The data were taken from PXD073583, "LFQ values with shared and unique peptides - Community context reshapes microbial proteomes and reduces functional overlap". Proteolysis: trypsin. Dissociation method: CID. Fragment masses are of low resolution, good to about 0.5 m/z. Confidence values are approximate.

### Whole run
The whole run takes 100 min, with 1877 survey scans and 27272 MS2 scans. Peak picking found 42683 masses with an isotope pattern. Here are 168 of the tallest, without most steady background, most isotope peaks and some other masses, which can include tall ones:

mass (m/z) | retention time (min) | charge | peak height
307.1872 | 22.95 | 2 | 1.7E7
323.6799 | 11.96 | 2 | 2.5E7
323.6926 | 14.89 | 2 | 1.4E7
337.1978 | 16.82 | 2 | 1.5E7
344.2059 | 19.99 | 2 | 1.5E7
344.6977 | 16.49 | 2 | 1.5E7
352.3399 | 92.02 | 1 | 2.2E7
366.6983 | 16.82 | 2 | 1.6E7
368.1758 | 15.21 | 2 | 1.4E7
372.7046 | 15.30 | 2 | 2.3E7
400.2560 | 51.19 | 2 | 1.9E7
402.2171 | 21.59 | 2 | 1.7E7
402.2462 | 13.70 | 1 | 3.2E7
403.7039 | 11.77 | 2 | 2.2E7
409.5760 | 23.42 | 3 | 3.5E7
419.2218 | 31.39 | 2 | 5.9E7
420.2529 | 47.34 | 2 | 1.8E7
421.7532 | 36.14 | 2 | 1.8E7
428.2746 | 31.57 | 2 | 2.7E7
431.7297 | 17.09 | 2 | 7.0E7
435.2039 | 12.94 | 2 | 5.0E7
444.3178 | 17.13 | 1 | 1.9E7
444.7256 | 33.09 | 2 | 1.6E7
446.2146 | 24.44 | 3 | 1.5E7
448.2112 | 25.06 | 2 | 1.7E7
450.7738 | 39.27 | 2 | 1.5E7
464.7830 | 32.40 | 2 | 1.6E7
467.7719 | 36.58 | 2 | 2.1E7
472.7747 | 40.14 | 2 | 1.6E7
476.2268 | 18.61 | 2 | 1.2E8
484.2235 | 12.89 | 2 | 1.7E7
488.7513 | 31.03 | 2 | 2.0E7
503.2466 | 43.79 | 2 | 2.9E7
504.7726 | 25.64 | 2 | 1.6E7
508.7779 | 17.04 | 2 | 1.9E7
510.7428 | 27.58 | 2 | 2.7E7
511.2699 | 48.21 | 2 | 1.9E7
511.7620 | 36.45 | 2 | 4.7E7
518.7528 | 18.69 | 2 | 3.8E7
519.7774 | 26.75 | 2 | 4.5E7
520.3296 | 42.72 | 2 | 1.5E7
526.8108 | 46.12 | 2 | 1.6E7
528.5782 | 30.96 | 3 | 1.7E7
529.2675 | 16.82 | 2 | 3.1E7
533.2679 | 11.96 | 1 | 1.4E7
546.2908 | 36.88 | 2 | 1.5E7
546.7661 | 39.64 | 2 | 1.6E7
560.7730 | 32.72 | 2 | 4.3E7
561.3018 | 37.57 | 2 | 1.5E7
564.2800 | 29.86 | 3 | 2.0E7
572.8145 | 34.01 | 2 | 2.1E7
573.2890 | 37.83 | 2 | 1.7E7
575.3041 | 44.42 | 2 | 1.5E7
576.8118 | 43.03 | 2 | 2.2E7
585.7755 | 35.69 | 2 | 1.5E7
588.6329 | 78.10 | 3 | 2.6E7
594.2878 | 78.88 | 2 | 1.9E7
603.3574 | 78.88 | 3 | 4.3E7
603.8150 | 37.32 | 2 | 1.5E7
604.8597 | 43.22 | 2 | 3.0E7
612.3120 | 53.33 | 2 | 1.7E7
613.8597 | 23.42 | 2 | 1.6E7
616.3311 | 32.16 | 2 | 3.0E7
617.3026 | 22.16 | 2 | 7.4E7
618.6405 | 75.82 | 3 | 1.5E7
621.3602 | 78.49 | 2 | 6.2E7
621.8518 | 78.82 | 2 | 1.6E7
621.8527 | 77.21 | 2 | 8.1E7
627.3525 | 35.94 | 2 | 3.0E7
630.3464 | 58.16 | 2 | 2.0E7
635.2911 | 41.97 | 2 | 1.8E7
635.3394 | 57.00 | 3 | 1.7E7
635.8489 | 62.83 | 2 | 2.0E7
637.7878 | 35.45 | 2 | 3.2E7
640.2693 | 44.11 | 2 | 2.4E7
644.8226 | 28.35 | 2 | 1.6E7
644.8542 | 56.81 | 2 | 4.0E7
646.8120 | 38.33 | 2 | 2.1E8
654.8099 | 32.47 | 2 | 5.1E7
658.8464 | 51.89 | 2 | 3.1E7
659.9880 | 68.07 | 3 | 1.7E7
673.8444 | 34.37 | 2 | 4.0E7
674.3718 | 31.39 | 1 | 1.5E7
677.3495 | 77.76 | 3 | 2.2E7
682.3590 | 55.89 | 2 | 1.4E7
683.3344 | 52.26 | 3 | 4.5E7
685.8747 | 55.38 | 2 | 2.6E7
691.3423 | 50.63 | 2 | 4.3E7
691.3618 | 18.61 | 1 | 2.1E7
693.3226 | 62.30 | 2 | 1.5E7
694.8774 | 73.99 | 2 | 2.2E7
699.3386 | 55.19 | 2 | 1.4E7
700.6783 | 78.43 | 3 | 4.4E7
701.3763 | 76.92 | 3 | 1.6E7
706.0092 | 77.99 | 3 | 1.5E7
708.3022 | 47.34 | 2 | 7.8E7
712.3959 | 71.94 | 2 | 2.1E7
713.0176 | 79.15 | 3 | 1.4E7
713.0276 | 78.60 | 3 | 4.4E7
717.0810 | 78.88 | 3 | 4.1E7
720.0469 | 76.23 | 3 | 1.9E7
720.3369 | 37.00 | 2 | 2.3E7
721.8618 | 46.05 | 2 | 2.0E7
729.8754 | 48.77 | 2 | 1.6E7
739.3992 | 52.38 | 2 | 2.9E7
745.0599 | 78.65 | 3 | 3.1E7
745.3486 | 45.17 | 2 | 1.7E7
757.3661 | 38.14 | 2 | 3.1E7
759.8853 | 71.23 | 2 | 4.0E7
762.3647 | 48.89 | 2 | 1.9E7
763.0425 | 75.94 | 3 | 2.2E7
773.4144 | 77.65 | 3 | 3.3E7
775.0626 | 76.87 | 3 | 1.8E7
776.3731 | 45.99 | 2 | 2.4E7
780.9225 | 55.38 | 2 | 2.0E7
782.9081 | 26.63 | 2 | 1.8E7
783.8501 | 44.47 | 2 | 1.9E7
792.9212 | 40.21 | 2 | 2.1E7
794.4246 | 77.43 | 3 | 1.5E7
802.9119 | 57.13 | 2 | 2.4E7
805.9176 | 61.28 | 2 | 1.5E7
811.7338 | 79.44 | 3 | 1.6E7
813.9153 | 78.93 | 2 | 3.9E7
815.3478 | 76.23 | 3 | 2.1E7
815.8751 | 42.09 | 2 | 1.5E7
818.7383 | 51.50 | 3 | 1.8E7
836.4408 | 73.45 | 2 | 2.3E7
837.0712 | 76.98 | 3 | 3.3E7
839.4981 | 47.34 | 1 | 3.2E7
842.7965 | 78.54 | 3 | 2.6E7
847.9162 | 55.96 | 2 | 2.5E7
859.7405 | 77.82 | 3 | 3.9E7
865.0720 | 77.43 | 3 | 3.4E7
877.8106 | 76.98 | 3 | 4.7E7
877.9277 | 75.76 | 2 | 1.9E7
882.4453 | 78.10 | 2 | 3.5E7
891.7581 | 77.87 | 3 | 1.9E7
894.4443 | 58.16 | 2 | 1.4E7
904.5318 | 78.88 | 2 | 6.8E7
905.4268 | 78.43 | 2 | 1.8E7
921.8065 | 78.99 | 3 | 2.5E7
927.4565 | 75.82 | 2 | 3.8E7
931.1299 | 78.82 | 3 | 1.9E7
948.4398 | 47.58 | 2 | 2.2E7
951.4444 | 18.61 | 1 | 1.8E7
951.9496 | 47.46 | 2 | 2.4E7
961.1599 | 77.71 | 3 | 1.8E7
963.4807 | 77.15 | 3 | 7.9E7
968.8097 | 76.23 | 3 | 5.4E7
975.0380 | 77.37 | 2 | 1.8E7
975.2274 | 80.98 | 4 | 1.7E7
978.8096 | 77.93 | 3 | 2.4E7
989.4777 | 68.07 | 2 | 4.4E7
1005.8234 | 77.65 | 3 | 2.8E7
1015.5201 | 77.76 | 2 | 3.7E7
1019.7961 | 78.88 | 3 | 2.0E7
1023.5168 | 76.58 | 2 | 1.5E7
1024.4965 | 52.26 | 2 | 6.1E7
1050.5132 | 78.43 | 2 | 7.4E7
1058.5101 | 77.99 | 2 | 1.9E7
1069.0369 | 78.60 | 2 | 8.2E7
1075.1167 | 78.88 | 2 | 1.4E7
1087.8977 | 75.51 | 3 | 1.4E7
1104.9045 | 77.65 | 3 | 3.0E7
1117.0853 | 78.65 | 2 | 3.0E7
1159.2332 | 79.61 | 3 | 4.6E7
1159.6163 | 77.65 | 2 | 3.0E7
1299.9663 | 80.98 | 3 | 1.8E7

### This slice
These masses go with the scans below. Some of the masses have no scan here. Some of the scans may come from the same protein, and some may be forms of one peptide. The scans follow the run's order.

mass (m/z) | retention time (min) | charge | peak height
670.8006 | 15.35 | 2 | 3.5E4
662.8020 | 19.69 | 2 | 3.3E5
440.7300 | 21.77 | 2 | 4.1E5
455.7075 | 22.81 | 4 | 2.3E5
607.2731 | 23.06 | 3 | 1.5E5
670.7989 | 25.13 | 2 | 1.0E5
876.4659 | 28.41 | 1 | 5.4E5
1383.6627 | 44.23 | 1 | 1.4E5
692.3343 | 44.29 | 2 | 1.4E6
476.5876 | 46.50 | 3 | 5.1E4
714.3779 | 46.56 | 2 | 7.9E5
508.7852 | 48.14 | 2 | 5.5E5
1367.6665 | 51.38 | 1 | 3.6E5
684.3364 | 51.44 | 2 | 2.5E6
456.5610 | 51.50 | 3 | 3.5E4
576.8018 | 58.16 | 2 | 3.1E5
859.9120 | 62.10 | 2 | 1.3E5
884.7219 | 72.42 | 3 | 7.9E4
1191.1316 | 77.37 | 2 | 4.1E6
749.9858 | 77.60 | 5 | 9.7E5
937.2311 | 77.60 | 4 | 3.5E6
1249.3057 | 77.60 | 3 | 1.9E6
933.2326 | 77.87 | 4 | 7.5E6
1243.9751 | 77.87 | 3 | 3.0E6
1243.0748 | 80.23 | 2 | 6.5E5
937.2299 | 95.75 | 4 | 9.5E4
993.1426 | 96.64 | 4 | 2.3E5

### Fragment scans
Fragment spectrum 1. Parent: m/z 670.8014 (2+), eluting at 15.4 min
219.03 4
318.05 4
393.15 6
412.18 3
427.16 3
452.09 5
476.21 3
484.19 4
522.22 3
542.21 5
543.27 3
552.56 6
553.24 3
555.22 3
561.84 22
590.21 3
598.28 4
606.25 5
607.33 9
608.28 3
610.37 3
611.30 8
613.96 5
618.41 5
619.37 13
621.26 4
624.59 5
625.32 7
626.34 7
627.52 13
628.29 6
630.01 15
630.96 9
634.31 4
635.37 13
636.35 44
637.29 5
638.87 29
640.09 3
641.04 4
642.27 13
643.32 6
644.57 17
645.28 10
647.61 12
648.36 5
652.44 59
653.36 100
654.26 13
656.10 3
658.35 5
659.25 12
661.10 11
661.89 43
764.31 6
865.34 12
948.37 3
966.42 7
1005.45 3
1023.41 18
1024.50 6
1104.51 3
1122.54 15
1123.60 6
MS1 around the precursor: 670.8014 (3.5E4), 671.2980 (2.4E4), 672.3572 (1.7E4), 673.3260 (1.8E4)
Best hit: AM(ox)VGTTQNEAM(ox)R (0.99)
Marked peaks: 219.03 b2 | 318.05 b3 | 393.15 y3 | 476.21 b5 | 522.22 y4 | 561.84 y10^2+ | 619.37 y5-17 | 635.37 y11^2+ | 636.35 y5 | 637.29 y5 isotope | 661.89 p-18^2+ | 764.31 y6 | 865.34 y7 | 966.42 y8 | 1005.45 y9-18 | 1023.41 y9 | 1024.50 y9 isotope | 1104.51 y10-18 | 1122.54 y10 | 1123.60 y10 isotope

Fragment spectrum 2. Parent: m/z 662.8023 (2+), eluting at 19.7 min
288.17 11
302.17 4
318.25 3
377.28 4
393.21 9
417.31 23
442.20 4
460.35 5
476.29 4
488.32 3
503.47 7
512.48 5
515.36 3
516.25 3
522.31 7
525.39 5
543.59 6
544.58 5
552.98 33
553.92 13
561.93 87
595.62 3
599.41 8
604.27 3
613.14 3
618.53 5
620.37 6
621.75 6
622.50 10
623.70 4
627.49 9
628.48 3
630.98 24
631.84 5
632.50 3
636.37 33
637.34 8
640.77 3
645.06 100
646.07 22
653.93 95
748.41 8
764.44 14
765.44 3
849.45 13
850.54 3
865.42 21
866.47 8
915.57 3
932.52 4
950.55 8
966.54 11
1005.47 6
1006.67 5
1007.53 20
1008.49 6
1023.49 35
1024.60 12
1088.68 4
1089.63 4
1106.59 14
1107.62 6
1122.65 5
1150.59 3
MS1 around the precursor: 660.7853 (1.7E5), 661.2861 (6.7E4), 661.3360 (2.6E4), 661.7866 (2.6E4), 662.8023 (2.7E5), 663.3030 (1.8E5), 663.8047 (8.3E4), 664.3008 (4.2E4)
Relative to scan 1, the neutral mass is about 16.00 Da lighter. Shared peaks include that scan's y3, y4, y5, y6, y7, y8, y9 and y10^2+. Shifted by that mass, divided by the ion's charge: scan 1's b3 to 302.17, b5 to 460.35, y11^2+ to 627.49.
Best hit: AMVGTTQNEAM(ox)R (0.99)
Marked peaks: 302.17 b3 | 393.21 y3 | 442.20 b5-18 | 460.35 b5 | 522.31 y4 | 552.98 y10-18^2+ | 561.93 y10^2+ | 627.49 y11^2+ | 636.37 y5 | 637.34 y5 isotope | 653.93 p-18^2+ | 764.44 y6 | 765.44 y6 isotope | 865.42 y7 | 866.47 y7 isotope | 932.52 b9 | 966.54 y8 | 1005.47 y9-18 | 1006.67 y9-18 isotope | 1023.49 y9 | 1024.60 y9 isotope | 1150.59 b11

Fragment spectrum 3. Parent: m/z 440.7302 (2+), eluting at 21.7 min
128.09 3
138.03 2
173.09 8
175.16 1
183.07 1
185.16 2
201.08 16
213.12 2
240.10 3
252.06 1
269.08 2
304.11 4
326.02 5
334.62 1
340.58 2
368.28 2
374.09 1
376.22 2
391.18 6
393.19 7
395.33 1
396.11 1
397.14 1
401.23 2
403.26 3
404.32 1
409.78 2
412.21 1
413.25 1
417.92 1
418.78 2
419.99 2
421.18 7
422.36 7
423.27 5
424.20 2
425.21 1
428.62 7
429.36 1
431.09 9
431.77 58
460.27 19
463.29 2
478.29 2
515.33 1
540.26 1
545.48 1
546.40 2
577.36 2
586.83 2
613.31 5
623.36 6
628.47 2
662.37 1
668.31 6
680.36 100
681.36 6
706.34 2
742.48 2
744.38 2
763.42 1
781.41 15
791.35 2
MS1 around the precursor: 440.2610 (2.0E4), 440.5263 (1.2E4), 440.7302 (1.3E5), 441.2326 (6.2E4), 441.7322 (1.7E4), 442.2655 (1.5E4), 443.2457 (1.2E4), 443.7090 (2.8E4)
Best hit: VTGYGVER (0.99)
Marked peaks: 173.09 a2 | 201.08 b2 | 240.10 b3-18 | 304.11 y2 | 391.18 y7^2+ | 393.19 a4 | 421.18 b4 | 431.77 p-18^2+ | 460.27 y4 | 623.36 y5 | 680.36 y6 | 681.36 y6 isotope | 781.41 y7

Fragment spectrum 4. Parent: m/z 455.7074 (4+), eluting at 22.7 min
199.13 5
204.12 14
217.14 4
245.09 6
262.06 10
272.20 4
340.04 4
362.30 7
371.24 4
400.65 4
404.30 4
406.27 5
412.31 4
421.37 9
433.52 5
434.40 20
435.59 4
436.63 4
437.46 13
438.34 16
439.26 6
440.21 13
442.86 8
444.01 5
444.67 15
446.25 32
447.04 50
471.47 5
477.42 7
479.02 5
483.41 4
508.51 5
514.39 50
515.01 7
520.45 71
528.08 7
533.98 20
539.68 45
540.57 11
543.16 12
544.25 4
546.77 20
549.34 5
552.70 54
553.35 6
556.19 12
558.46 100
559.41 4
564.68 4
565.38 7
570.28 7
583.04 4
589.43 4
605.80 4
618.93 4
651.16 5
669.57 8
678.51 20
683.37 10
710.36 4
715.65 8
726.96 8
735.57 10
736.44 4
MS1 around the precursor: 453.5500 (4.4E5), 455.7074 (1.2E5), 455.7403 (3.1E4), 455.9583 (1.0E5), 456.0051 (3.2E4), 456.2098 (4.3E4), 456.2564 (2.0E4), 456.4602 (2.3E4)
Best hit: FNEETDKDNALHSDGK (0.99)
Marked peaks: 204.12 y2 | 262.06 b2 | 421.37 y8^2+ | 434.40 y12^3+ | 520.45 y14^3+ | 539.68 b14^3+ | 543.16 y5 | 544.25 y5 isotope | 558.46 y15^3+ or b15^3+

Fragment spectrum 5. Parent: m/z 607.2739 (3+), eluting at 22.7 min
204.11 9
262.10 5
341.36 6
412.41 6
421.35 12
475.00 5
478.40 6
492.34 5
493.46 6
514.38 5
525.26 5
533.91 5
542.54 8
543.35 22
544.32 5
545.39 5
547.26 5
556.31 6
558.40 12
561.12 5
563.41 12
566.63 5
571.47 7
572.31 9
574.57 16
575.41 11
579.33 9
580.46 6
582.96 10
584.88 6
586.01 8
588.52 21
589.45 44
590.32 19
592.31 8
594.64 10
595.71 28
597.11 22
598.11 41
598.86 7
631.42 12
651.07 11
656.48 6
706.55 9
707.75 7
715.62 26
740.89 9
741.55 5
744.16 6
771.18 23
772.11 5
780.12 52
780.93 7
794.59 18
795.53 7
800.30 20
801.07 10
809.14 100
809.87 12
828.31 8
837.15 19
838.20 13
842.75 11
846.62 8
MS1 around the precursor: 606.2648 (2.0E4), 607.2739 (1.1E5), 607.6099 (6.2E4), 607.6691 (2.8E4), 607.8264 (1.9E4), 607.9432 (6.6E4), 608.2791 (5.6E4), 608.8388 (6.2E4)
The same neutral mass as scan 4, at another charge and at about the same time. Recurring here: that scan's b2, y2, y5 and y8^2+.
Best hit: FNEETDKDNALHSDGK (0.99)
Marked peaks: 204.11 y2 | 262.10 b2 | 421.35 y8^2+ | 525.26 y5-18 | 543.35 y5 | 544.32 y5 isotope | 547.26 b9^2+ | 582.96 b10^2+ | 651.07 y12^2+ | 656.48 y6 | 715.62 y13^2+ | 780.12 y14^2+ | 809.14 b14^2+ | 837.15 y15^2+

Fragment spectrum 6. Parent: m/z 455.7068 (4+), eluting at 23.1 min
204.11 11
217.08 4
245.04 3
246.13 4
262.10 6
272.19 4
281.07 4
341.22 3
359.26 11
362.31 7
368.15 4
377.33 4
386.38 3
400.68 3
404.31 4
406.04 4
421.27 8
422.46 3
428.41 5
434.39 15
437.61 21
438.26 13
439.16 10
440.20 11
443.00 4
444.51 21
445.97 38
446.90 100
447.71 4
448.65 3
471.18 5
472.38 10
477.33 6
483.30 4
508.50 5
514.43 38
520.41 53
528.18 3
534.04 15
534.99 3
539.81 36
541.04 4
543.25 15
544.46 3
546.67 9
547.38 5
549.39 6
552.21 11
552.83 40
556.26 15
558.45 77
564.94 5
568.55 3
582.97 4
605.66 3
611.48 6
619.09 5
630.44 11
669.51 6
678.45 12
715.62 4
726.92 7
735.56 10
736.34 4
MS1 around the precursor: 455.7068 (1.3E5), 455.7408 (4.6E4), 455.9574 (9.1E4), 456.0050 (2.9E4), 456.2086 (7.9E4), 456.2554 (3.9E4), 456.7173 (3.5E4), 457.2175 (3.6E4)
The same neutral mass as scan 5, in a different charge state and at about the same time. Recurring here: that scan's b2, y2, y5 and y8^2+.
Best hit: FNEETDKDNALHSDGK (0.99)
Marked peaks: 204.11 y2 | 262.10 b2 | 421.27 y8^2+ | 434.39 y12^3+ | 472.38 b12^3+ | 520.41 y14^3+ or b4 | 539.81 b14^3+ | 543.25 y5 | 558.45 y15^3+ | 630.44 b11-18^2+

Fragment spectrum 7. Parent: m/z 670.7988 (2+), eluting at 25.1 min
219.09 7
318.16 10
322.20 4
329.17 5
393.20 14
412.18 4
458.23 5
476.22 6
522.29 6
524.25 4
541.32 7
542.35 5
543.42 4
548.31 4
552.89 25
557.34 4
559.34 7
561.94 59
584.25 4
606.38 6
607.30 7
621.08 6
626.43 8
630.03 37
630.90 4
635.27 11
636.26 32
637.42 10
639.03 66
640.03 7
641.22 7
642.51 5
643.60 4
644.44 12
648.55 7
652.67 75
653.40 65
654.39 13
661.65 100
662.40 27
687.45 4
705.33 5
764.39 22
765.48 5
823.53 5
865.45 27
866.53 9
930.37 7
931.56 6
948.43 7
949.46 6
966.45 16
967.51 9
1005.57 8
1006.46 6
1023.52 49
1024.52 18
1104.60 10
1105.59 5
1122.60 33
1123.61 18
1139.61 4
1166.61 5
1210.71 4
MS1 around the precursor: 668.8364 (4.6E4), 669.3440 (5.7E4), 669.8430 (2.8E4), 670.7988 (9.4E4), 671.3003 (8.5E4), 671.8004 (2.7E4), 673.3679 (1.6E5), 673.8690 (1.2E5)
Same precursor as scan 1, but 10 min later. Shared peaks include scan 1's y5, y6, y7, y8, y9, y10, y10^2+ and y11^2+.
Best hit: AM(ox)VGTTQNEAM(ox)R (0.99)
Marked peaks: 219.09 b2 | 318.16 b3 | 322.20 y2 | 393.20 y3 | 458.23 b5-18 | 476.22 b5 | 522.29 y4 | 552.89 y10-18^2+ | 559.34 b6-18 | 561.94 y10^2+ | 626.43 y11-18^2+ | 635.27 y11^2+ | 636.26 y5 | 637.42 y5 isotope | 661.65 p-18^2+ | 687.45 b7-18 | 705.33 b7 | 764.39 y6 | 765.48 y6 isotope | 865.45 y7 | 866.53 y7 isotope | 930.37 b9-18 | 966.45 y8 | 967.51 y8 isotope | 1005.57 y9-18 | 1023.52 y9 | 1024.52 y9 isotope | 1104.60 y10-18 | 1122.60 y10 | 1123.61 y10 isotope | 1166.61 b11

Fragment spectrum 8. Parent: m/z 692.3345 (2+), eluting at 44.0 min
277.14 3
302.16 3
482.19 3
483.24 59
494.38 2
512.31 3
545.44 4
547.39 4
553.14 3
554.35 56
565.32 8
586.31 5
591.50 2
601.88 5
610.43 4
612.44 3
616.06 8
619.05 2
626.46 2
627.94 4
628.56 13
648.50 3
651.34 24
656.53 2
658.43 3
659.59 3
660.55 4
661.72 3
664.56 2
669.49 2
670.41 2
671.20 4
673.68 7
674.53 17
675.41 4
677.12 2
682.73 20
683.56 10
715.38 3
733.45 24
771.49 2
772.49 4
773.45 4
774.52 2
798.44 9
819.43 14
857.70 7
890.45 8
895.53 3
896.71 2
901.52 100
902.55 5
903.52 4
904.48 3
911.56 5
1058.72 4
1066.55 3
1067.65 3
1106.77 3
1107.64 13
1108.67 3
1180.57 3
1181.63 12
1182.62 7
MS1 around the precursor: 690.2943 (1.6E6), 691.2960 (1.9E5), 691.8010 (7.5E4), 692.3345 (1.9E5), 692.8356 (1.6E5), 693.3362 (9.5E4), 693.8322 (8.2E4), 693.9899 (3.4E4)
Best hit: EPVPAAPAPAPGM(ox)Y (0.90)
Marked peaks: 483.24 y4 | 494.38 b5 | 547.39 b6-18 | 554.35 y5 | 565.32 b6 | 651.34 y6 | 715.38 b8-18 | 733.45 b8 | 819.43 y8 | 890.45 y9 | 901.52 b10 | 902.55 b10 isotope

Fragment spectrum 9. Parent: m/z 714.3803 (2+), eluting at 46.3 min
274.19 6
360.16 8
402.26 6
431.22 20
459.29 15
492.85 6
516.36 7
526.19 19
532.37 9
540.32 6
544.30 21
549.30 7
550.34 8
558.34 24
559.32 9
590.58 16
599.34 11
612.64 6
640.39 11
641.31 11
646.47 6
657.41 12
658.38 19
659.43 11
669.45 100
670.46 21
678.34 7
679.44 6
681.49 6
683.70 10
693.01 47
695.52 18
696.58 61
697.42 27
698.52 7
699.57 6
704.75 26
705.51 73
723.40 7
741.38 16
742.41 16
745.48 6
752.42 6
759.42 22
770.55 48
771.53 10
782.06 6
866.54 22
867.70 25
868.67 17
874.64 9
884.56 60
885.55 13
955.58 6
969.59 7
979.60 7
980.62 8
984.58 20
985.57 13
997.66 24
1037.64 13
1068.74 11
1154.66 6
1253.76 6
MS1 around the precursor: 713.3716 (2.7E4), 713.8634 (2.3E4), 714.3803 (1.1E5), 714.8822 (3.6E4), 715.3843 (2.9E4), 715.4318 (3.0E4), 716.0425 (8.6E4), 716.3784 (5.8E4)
Best hit: TEEALNTPLGQVR (0.99)
Marked peaks: 274.19 y2 | 360.16 b3 | 402.26 y3 | 431.22 b4 | 459.29 y4 | 516.36 a5 | 544.30 b5 | 590.58 y11-18^2+ | 599.34 y11^2+ | 640.39 b6-18 | 658.38 b6 | 659.43 b6 isotope | 669.45 y6 | 670.46 y6 isotope | 705.51 p-18^2+ | 741.38 b7-18 | 752.42 y7-18 | 759.42 b7 | 770.55 y7 | 771.53 y7 isotope | 866.54 y8-18 | 884.56 y8 | 885.55 y8 isotope | 969.59 b9 | 979.60 y9-18 | 980.62 y9-17 | 997.66 y9 | 1068.74 y10 | 1154.66 b11 | 1253.76 b12

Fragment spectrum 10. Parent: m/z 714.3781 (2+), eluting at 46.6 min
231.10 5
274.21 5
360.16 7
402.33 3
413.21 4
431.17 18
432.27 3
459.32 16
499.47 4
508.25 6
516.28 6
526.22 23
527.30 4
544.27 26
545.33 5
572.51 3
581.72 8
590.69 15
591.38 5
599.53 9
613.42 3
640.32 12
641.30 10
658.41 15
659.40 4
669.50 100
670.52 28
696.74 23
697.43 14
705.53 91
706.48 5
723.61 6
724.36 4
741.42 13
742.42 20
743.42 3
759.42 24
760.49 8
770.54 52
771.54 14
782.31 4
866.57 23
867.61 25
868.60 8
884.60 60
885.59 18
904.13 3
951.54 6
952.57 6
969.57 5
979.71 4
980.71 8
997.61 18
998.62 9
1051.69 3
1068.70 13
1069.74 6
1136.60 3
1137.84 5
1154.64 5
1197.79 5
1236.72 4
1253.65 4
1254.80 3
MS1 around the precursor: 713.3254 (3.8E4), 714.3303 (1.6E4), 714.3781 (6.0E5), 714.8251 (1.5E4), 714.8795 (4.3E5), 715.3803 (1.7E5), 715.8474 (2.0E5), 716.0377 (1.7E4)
Same precursor as scan 9 and at about the same time. Shared peaks include scan 9's y3, y4, y6, y7, y8, y9, y10 and y11^2+.
Best hit: TEEALNTPLGQVR (0.99)
Marked peaks: 231.10 b2 | 274.21 y2 | 360.16 b3 | 402.33 y3 | 413.21 b4-18 | 431.17 b4 | 432.27 b4 isotope | 459.32 y4 | 499.47 y9^2+ | 516.28 a5 | 526.22 b5-18 or y10-18^2+ | 544.27 b5 | 545.33 b5 isotope | 572.51 y5 | 599.53 y11^2+ | 640.32 b6-18 | 658.41 b6 | 659.40 b6 isotope | 669.50 y6 | 670.52 y6 isotope | 705.53 p-18^2+ | 741.42 b7-18 | 742.42 b7-17 | 743.42 b7-17 isotope | 759.42 b7 | 760.49 b7 isotope | 770.54 y7 | 771.54 y7 isotope | 866.57 y8-18 | 867.61 y8-17 | 868.60 y8-17 isotope | 884.60 y8 | 885.59 y8 isotope | 951.54 b9-18 | 952.57 b9-17 | 969.57 b9 | 979.71 y9-18 | 980.71 y9-17 | 997.61 y9 | 998.62 y9 isotope | 1051.69 y10-17 | 1068.70 y10 | 1069.74 y10 isotope | 1136.60 b11-18 | 1154.64 b11 | 1197.79 y11 | 1236.72 b12-17 | 1253.65 b12 | 1254.80 b12 isotope

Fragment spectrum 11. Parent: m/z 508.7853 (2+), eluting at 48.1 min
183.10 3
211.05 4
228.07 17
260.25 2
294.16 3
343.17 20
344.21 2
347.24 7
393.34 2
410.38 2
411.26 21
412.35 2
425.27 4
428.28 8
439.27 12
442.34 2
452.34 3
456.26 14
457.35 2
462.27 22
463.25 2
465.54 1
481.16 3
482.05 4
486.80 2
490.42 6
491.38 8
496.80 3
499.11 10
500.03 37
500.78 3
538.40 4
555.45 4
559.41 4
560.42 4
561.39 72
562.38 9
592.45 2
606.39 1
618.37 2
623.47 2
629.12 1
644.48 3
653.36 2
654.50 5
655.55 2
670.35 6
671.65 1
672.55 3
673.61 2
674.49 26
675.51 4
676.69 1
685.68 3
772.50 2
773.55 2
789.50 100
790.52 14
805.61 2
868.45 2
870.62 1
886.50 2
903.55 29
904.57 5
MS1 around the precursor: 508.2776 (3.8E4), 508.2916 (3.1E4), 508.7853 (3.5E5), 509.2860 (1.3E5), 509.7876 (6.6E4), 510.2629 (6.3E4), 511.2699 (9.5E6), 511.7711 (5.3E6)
Best hit: INDIVDSLK (0.99)
Marked peaks: 211.05 b2-17 | 228.07 b2 | 260.25 y2 | 343.17 b3 | 347.24 y3 | 428.28 a4 | 439.27 b4-17 | 452.34 y8^2+ | 456.26 b4 | 457.35 b4 isotope | 462.27 y4 | 463.25 y4 isotope | 500.03 p-18^2+ | 538.40 b5-17 | 555.45 b5 | 561.39 y5 | 562.38 y5 isotope | 670.35 b6 | 674.49 y6 | 675.51 y6 isotope | 789.50 y7 | 790.52 y7 isotope | 886.50 y8-17 | 903.55 y8 | 904.57 y8 isotope

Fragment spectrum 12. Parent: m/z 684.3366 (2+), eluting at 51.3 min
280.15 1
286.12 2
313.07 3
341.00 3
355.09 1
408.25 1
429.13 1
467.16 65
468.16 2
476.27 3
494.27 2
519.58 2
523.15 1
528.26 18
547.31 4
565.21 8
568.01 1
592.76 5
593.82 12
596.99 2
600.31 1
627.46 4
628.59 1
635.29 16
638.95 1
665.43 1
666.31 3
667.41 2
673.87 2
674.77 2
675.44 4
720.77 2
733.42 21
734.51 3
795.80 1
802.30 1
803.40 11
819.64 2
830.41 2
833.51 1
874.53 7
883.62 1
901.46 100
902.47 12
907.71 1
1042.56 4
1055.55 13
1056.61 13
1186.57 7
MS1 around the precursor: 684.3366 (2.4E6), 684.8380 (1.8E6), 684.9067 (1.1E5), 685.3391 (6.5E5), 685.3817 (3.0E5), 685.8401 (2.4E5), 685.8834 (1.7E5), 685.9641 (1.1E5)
Compared with scan 8, this peptide measures about 16.00 Da lighter. Recurring here: that scan's b6, b8 and b10. Shifted by that mass: scan 8's y4 to 467.16, y6 to 635.29, y8 to 803.40, y9 to 874.53.
Best hit: EPVPAAPAPAPGMY (0.99)
Marked peaks: 313.07 y2 | 467.16 y4 | 468.16 y4 isotope | 476.27 b5-18 | 547.31 b6-18 | 565.21 b6 | 635.29 y6 | 675.44 p-18^2+ | 733.42 b8 | 734.51 b8 isotope | 803.40 y8 | 830.41 b9 | 874.53 y9 | 901.46 b10 | 902.47 b10 isotope | 1042.56 y11 | 1055.55 b12 | 1186.57 b13

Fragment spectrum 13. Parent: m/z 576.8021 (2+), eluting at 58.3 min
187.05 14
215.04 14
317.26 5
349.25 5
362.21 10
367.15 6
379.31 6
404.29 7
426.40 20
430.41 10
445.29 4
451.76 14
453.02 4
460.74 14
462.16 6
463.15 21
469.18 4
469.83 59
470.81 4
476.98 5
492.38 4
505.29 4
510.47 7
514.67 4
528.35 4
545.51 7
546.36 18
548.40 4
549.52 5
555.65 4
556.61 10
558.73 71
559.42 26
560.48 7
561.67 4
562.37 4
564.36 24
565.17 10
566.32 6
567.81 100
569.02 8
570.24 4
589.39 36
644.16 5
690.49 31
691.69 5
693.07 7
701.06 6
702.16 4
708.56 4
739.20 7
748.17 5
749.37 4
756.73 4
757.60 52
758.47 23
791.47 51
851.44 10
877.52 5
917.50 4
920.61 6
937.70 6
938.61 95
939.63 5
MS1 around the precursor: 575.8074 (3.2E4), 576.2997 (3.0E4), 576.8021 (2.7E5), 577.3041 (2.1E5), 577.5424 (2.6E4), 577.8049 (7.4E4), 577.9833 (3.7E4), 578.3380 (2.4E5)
Best hit: DVFTTPITMK (0.95)
Marked peaks: 187.05 a2 | 215.04 b2 | 362.21 b3 | 379.31 y3 | 445.29 b4-18 | 460.74 y8-18^2+ | 463.15 b4 | 469.83 y8^2+ | 492.38 y4 | 546.36 b5-18 | 564.36 b5 | 565.17 b5 isotope | 567.81 p-18^2+ | 589.39 y5 | 690.49 y6 | 791.47 y7 | 920.61 y8-18 | 938.61 y8 | 939.63 y8 isotope

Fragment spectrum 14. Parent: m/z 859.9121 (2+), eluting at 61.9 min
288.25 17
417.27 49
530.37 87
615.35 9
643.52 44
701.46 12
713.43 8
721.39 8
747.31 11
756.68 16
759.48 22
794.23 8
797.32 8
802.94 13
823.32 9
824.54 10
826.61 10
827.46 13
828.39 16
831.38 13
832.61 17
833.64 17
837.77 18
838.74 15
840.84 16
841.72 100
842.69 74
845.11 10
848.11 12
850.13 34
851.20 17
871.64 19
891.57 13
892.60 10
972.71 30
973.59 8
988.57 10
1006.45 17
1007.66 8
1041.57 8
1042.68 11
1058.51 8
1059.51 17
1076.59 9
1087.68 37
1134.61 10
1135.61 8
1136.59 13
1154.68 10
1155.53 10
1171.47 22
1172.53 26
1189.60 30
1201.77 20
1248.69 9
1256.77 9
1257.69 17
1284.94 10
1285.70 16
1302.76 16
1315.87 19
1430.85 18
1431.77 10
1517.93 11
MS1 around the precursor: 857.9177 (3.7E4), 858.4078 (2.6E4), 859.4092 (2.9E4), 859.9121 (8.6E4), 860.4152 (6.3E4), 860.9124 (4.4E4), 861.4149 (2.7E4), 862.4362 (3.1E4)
Best hit: NSSDNNDTDLIIELR (0.99)
Marked peaks: 288.25 y2 | 417.27 y3 | 530.37 y4 | 615.35 b6-17 | 643.52 y5 | 747.31 b7 | 756.68 y6 | 759.48 y13^2+ | 802.94 y14^2+ | 831.38 b8-17 | 871.64 y7 | 972.71 y8 | 973.59 y8 isotope | 1058.51 b10-18 | 1059.51 b10-17 | 1076.59 b10 | 1087.68 y9 | 1172.53 b11-17 | 1189.60 b11 | 1201.77 y10 | 1285.70 b12-17 | 1302.76 b12 | 1315.87 y11 | 1430.85 y12 | 1517.93 y13

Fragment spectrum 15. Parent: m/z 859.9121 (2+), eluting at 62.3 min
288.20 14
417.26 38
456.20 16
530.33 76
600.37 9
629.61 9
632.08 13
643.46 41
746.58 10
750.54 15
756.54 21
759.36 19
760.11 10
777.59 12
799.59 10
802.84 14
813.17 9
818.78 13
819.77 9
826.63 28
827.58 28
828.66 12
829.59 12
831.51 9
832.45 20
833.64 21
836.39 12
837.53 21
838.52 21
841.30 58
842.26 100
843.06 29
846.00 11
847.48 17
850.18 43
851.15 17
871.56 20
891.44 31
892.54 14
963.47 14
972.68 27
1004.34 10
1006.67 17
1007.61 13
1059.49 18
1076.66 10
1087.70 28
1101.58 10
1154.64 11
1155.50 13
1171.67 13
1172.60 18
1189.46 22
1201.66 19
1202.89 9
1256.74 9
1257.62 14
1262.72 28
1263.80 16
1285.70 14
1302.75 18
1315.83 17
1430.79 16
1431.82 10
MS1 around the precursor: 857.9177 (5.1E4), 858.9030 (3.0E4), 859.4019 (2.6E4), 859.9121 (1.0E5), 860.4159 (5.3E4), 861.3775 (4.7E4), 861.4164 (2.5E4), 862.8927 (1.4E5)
The same precursor as scan 14 and at about the same time. The peaks in common include scan 14's y5, y6, y7, y8, y9, y10, y11 and y12.
Best hit: NSSDNNDTDLIIELR (0.99)
Marked peaks: 288.20 y2 | 417.26 y3 | 530.33 y4 | 643.46 y5 | 756.54 y6 | 871.56 y7 | 963.47 b9 | 972.68 y8 | 1059.49 b10-17 | 1087.70 y9 | 1172.60 b11-17 | 1189.46 b11 | 1201.66 y10 | 1302.75 b12 | 1315.83 y11 | 1430.79 y12 | 1431.82 y12 isotope

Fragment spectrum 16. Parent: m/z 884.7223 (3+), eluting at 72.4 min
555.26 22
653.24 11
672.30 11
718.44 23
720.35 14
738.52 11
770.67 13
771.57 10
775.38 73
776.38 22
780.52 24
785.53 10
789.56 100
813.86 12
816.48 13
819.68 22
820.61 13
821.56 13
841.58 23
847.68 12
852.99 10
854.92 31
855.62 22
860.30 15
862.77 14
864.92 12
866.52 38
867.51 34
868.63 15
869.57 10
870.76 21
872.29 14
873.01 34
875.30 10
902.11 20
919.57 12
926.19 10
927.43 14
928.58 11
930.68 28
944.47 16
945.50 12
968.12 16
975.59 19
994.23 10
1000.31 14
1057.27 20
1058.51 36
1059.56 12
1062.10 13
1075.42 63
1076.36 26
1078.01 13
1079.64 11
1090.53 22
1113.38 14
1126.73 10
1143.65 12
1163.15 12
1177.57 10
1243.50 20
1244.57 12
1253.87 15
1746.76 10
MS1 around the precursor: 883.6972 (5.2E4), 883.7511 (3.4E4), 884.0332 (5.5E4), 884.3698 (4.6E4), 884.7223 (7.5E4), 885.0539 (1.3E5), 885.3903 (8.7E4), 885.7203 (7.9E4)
Best hit: YFVNEYGAMPAMTSDSIGYGMGYK (0.99)
Marked peaks: 555.26 y5 | 653.24 b5 | 718.44 y6 | 738.52 b13^2+ | 775.38 y7 | 776.38 y7 isotope | 789.56 y15^2+ | 816.48 b6 | 854.92 y16^2+ | 927.43 b8-17 | 944.47 b8 | 945.50 b8 isotope | 968.12 b18^2+ | 975.59 y9 | 1058.51 b9-17 | 1059.56 b9-17 isotope | 1075.42 b9 | 1076.36 b9 isotope | 1078.01 b20^2+ | 1090.53 y10 | 1143.65 b21^2+ | 1177.57 y11 | 1243.50 b11 | 1244.57 b11 isotope | 1253.87 b23^2+ | 1746.76 b16-18

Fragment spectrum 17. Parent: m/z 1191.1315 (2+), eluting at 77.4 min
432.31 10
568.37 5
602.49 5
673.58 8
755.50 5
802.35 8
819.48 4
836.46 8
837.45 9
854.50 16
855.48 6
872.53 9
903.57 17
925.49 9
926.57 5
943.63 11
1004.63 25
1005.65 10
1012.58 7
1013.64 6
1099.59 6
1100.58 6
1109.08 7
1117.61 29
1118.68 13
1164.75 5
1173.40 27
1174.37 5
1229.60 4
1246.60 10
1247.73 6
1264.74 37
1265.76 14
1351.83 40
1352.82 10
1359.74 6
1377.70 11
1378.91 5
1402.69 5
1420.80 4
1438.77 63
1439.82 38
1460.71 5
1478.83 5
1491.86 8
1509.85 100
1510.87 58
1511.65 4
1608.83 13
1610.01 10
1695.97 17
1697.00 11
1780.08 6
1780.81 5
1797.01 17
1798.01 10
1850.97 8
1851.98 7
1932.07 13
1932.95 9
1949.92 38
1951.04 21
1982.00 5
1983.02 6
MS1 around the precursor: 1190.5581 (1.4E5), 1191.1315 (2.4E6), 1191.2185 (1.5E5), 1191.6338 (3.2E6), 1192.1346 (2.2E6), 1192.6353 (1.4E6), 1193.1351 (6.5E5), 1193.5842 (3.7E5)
Best hit: SALQNATSVASSFLTTEAAVATIK (0.99)
Marked peaks: 432.31 y4 | 568.37 b6-17 | 602.49 y6 | 673.58 y7 | 802.35 y8 | 854.50 b9-18 | 872.53 b9 | 903.57 y9 | 925.49 b10-18 | 943.63 b10 | 1004.63 y10 | 1005.65 y10 isotope | 1012.58 b11-18 | 1117.61 b12 or y11 | 1246.60 b13-18 | 1264.74 y12 | 1265.76 y12 isotope | 1351.83 y13 | 1352.82 y13 isotope | 1359.74 b14-18 | 1377.70 b14 | 1420.80 y14-18 | 1438.77 y14 | 1439.82 y14 isotope | 1460.71 b15-18 | 1478.83 b15 | 1491.86 y15-18 | 1509.85 y15 | 1510.87 y15 isotope | 1608.83 y16 | 1610.01 y16 isotope | 1695.97 y17 | 1697.00 y17 isotope | 1797.01 y18 | 1798.01 y18 isotope | 1932.07 b20-18 | 1949.92 b20 | 1951.04 b20 isotope | 1982.00 y20 | 1983.02 y20 isotope

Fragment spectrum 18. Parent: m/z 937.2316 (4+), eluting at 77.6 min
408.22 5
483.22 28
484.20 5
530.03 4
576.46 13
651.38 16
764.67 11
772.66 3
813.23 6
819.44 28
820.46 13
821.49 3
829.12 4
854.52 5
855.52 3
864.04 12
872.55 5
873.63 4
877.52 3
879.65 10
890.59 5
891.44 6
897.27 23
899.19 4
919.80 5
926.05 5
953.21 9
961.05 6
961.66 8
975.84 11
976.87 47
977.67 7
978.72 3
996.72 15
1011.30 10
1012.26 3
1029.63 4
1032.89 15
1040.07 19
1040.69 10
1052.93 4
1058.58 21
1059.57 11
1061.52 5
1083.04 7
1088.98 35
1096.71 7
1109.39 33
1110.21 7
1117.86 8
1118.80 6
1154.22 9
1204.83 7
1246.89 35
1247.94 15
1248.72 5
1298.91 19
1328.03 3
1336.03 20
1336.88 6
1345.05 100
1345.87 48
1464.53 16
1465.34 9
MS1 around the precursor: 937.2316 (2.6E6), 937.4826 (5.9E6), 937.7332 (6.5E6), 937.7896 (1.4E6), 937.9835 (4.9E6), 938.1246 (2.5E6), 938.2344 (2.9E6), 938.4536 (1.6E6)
Against scan 8, this peptide measures about 2362.24 Da heavier. Shared peaks include that scan's y4, y6 and y8.
Best hit: SALQNATSVASSFLTTEAAVATIKEPVPAAPAPAPGM(ox)Y (0.90)
Marked peaks: 483.22 y4 | 484.20 y4 isotope | 651.38 y6 | 813.23 y16^2+ | 819.44 y8 | 820.46 y8 isotope | 854.52 b9-18 | 872.55 b9 | 899.19 y18^2+ | 926.05 b19^2+ | 961.66 y10 | 975.84 b20^2+ | 1011.30 b21^2+ | 1040.69 y11-18 | 1058.58 y11 | 1059.57 y11 isotope | 1061.52 b22^2+ | 1109.39 b23-18^2+ | 1246.89 b25^2+ | 1336.03 b27-18^2+ | 1345.05 b27^2+ | 1464.53 b30^2+

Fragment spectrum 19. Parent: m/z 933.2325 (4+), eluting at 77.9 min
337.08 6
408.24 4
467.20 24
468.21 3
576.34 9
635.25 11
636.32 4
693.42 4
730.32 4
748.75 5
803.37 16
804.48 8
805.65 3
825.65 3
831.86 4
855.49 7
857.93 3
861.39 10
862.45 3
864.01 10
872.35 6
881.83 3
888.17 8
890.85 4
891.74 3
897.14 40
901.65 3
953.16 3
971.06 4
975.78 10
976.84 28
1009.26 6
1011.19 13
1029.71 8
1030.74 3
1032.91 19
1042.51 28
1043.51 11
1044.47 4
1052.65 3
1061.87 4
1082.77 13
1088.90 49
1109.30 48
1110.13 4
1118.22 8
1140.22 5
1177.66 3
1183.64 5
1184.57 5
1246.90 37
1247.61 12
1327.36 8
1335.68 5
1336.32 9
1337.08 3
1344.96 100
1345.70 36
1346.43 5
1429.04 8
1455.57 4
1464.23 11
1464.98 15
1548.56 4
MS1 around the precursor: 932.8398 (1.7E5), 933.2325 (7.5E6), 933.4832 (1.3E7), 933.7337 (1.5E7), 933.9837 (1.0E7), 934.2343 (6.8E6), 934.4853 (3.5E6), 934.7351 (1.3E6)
Compared with scan 18, the neutral mass is about 16.00 Da lighter. Shared peaks include that scan's b9, b20^2+, b21^2+, b25^2+, b27^2+ and b30^2+. Shifted by that mass: scan 18's y4 to 467.20, y6 to 635.25, y8 to 803.37, y11 to 1042.51.
Best hit: SALQNATSVASSFLTTEAAVATIKEPVPAAPAPAPGMY (0.90)
Marked peaks: 467.20 y4 | 468.21 y4 isotope | 635.25 y6 | 636.32 y6 isotope | 803.37 y8 | 804.48 y8 isotope | 872.35 b9 | 975.78 b20^2+ | 1011.19 b21^2+ | 1042.51 y11 | 1043.51 y11 isotope | 1052.65 b22-18^2+ | 1109.30 b23-18^2+ | 1246.90 b25^2+ | 1247.61 b13-17 | 1335.68 b27-18^2+ | 1344.96 b27^2+ | 1429.04 b29^2+ | 1464.23 b30^2+ | 1548.56 b32^2+

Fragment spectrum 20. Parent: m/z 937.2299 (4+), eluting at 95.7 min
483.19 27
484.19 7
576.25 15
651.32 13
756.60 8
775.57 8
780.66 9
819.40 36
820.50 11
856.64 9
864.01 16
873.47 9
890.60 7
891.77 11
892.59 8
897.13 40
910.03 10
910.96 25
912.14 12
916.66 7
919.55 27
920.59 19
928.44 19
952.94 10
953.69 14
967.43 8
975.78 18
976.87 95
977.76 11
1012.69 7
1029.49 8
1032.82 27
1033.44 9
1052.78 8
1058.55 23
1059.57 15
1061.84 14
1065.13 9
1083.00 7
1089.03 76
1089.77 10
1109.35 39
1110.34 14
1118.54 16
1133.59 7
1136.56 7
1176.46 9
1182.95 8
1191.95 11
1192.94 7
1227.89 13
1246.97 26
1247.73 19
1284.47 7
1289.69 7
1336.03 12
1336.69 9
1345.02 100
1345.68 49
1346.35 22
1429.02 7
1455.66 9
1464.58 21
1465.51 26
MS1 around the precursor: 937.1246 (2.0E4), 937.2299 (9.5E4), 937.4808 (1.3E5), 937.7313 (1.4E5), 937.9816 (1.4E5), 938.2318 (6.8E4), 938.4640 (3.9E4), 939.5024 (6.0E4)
The same precursor as scan 18, but 18 min later. Shared peaks include scan 18's b22^2+, b25^2+, b27^2+, b30^2+, y4, y6, y8 and y11.
Best hit: SALQNATSVASSFLTTEAAVATIKEPVPAAPAPAPGM(ox)Y (0.60)
Marked peaks: 483.19 y4 | 484.19 y4 isotope | 651.32 y6 | 756.60 y15^2+ | 819.40 y8 | 820.50 y8 isotope | 1012.69 b11-18 | 1052.78 b22-18^2+ | 1058.55 y11 | 1059.57 y11 isotope | 1061.84 b22^2+ | 1109.35 b23-18^2+ | 1118.54 b23^2+ | 1246.97 b25^2+ | 1345.02 b27^2+ | 1464.58 b30^2+

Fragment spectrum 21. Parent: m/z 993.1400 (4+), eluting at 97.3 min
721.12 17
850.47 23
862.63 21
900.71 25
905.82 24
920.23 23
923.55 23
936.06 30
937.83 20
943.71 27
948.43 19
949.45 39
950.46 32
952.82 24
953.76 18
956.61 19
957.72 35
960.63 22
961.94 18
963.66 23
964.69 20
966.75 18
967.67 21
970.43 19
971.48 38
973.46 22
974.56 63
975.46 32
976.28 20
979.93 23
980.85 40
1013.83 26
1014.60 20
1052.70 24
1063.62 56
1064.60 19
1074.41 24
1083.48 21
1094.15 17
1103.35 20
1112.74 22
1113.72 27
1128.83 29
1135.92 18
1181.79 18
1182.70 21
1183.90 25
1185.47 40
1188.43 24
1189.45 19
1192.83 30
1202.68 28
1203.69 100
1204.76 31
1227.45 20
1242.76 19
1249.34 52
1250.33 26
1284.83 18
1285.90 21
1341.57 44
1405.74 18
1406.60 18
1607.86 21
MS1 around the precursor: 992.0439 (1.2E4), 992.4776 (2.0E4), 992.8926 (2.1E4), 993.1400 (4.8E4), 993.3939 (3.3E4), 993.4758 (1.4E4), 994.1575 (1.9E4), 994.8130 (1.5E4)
Best hit: unknown

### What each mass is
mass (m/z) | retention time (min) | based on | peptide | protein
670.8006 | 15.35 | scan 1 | AM(ox)VGTTQNEAM(ox)R | larC
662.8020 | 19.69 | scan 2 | AMVGTTQNEAM(ox)R | larC
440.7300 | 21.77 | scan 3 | VTGYGVER | larC
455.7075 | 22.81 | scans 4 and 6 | FNEETDKDNALHSDGK | larC
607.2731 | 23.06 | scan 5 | FNEETDKDNALHSDGK | larC
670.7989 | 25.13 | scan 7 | AM(ox)VGTTQNEAM(ox)R | larC
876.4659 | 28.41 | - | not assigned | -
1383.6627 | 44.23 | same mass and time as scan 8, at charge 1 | EPVPAAPAPAPGM(ox)Y | groEL
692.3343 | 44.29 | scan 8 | EPVPAAPAPAPGM(ox)Y | groEL
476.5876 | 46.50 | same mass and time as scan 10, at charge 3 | TEEALNTPLGQVR | larC
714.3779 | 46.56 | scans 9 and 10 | TEEALNTPLGQVR | larC
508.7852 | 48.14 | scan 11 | INDIVDSLK | larC
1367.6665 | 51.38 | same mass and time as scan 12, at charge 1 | EPVPAAPAPAPGMY | groEL
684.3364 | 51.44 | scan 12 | EPVPAAPAPAPGMY | groEL
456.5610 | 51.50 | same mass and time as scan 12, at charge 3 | EPVPAAPAPAPGMY | groEL
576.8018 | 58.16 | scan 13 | DVFTTPITMK | larC
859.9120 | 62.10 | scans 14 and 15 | NSSDNNDTDLIIELR | larC
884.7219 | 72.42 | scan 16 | YFVNEYGAMPAMTSDSIGYGMGYK | larC
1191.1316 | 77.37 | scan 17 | SALQNATSVASSFLTTEAAVATIK | groEL
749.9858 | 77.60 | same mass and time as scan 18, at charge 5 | SALQNATSVASSFLTTEAAVATIKEPVPAAPAPAPGM(ox)Y | groEL
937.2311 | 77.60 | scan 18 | SALQNATSVASSFLTTEAAVATIKEPVPAAPAPAPGM(ox)Y | groEL
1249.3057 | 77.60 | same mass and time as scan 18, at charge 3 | SALQNATSVASSFLTTEAAVATIKEPVPAAPAPAPGM(ox)Y | groEL
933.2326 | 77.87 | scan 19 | SALQNATSVASSFLTTEAAVATIKEPVPAAPAPAPGMY | groEL
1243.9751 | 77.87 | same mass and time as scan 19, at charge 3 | SALQNATSVASSFLTTEAAVATIKEPVPAAPAPAPGMY | groEL
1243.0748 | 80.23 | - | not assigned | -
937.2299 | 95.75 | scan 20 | SALQNATSVASSFLTTEAAVATIKEPVPAAPAPAPGM(ox)Y (uncertain) | groEL, if the peptide is right
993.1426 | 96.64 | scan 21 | not assigned | -

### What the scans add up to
- Scans 1, 2, 3, 4, 5, 6, 7, 9, 10, 11, 13, 14, 15 and 16: 8 peptides of Pyridinium-3,5-bisthiocarboxylic acid mononucleotide nickel insertion protein (larC, A0A1M6FAZ8, Butyrivibrio fibrisolvens). These scans cover residues 112-120, 235-258, 268-295, 323-337, 362-371, 417-429 and 433-440 of its 467 residues.
- Scans 8, 12, 17, 18 and 19: 3 peptides of Chaperonin GroEL (groEL, A0A1M5YVS5, Butyrivibrio fibrisolvens). These scans cover residues 501-538 of its 538 residues. Scan 20 may belong here too.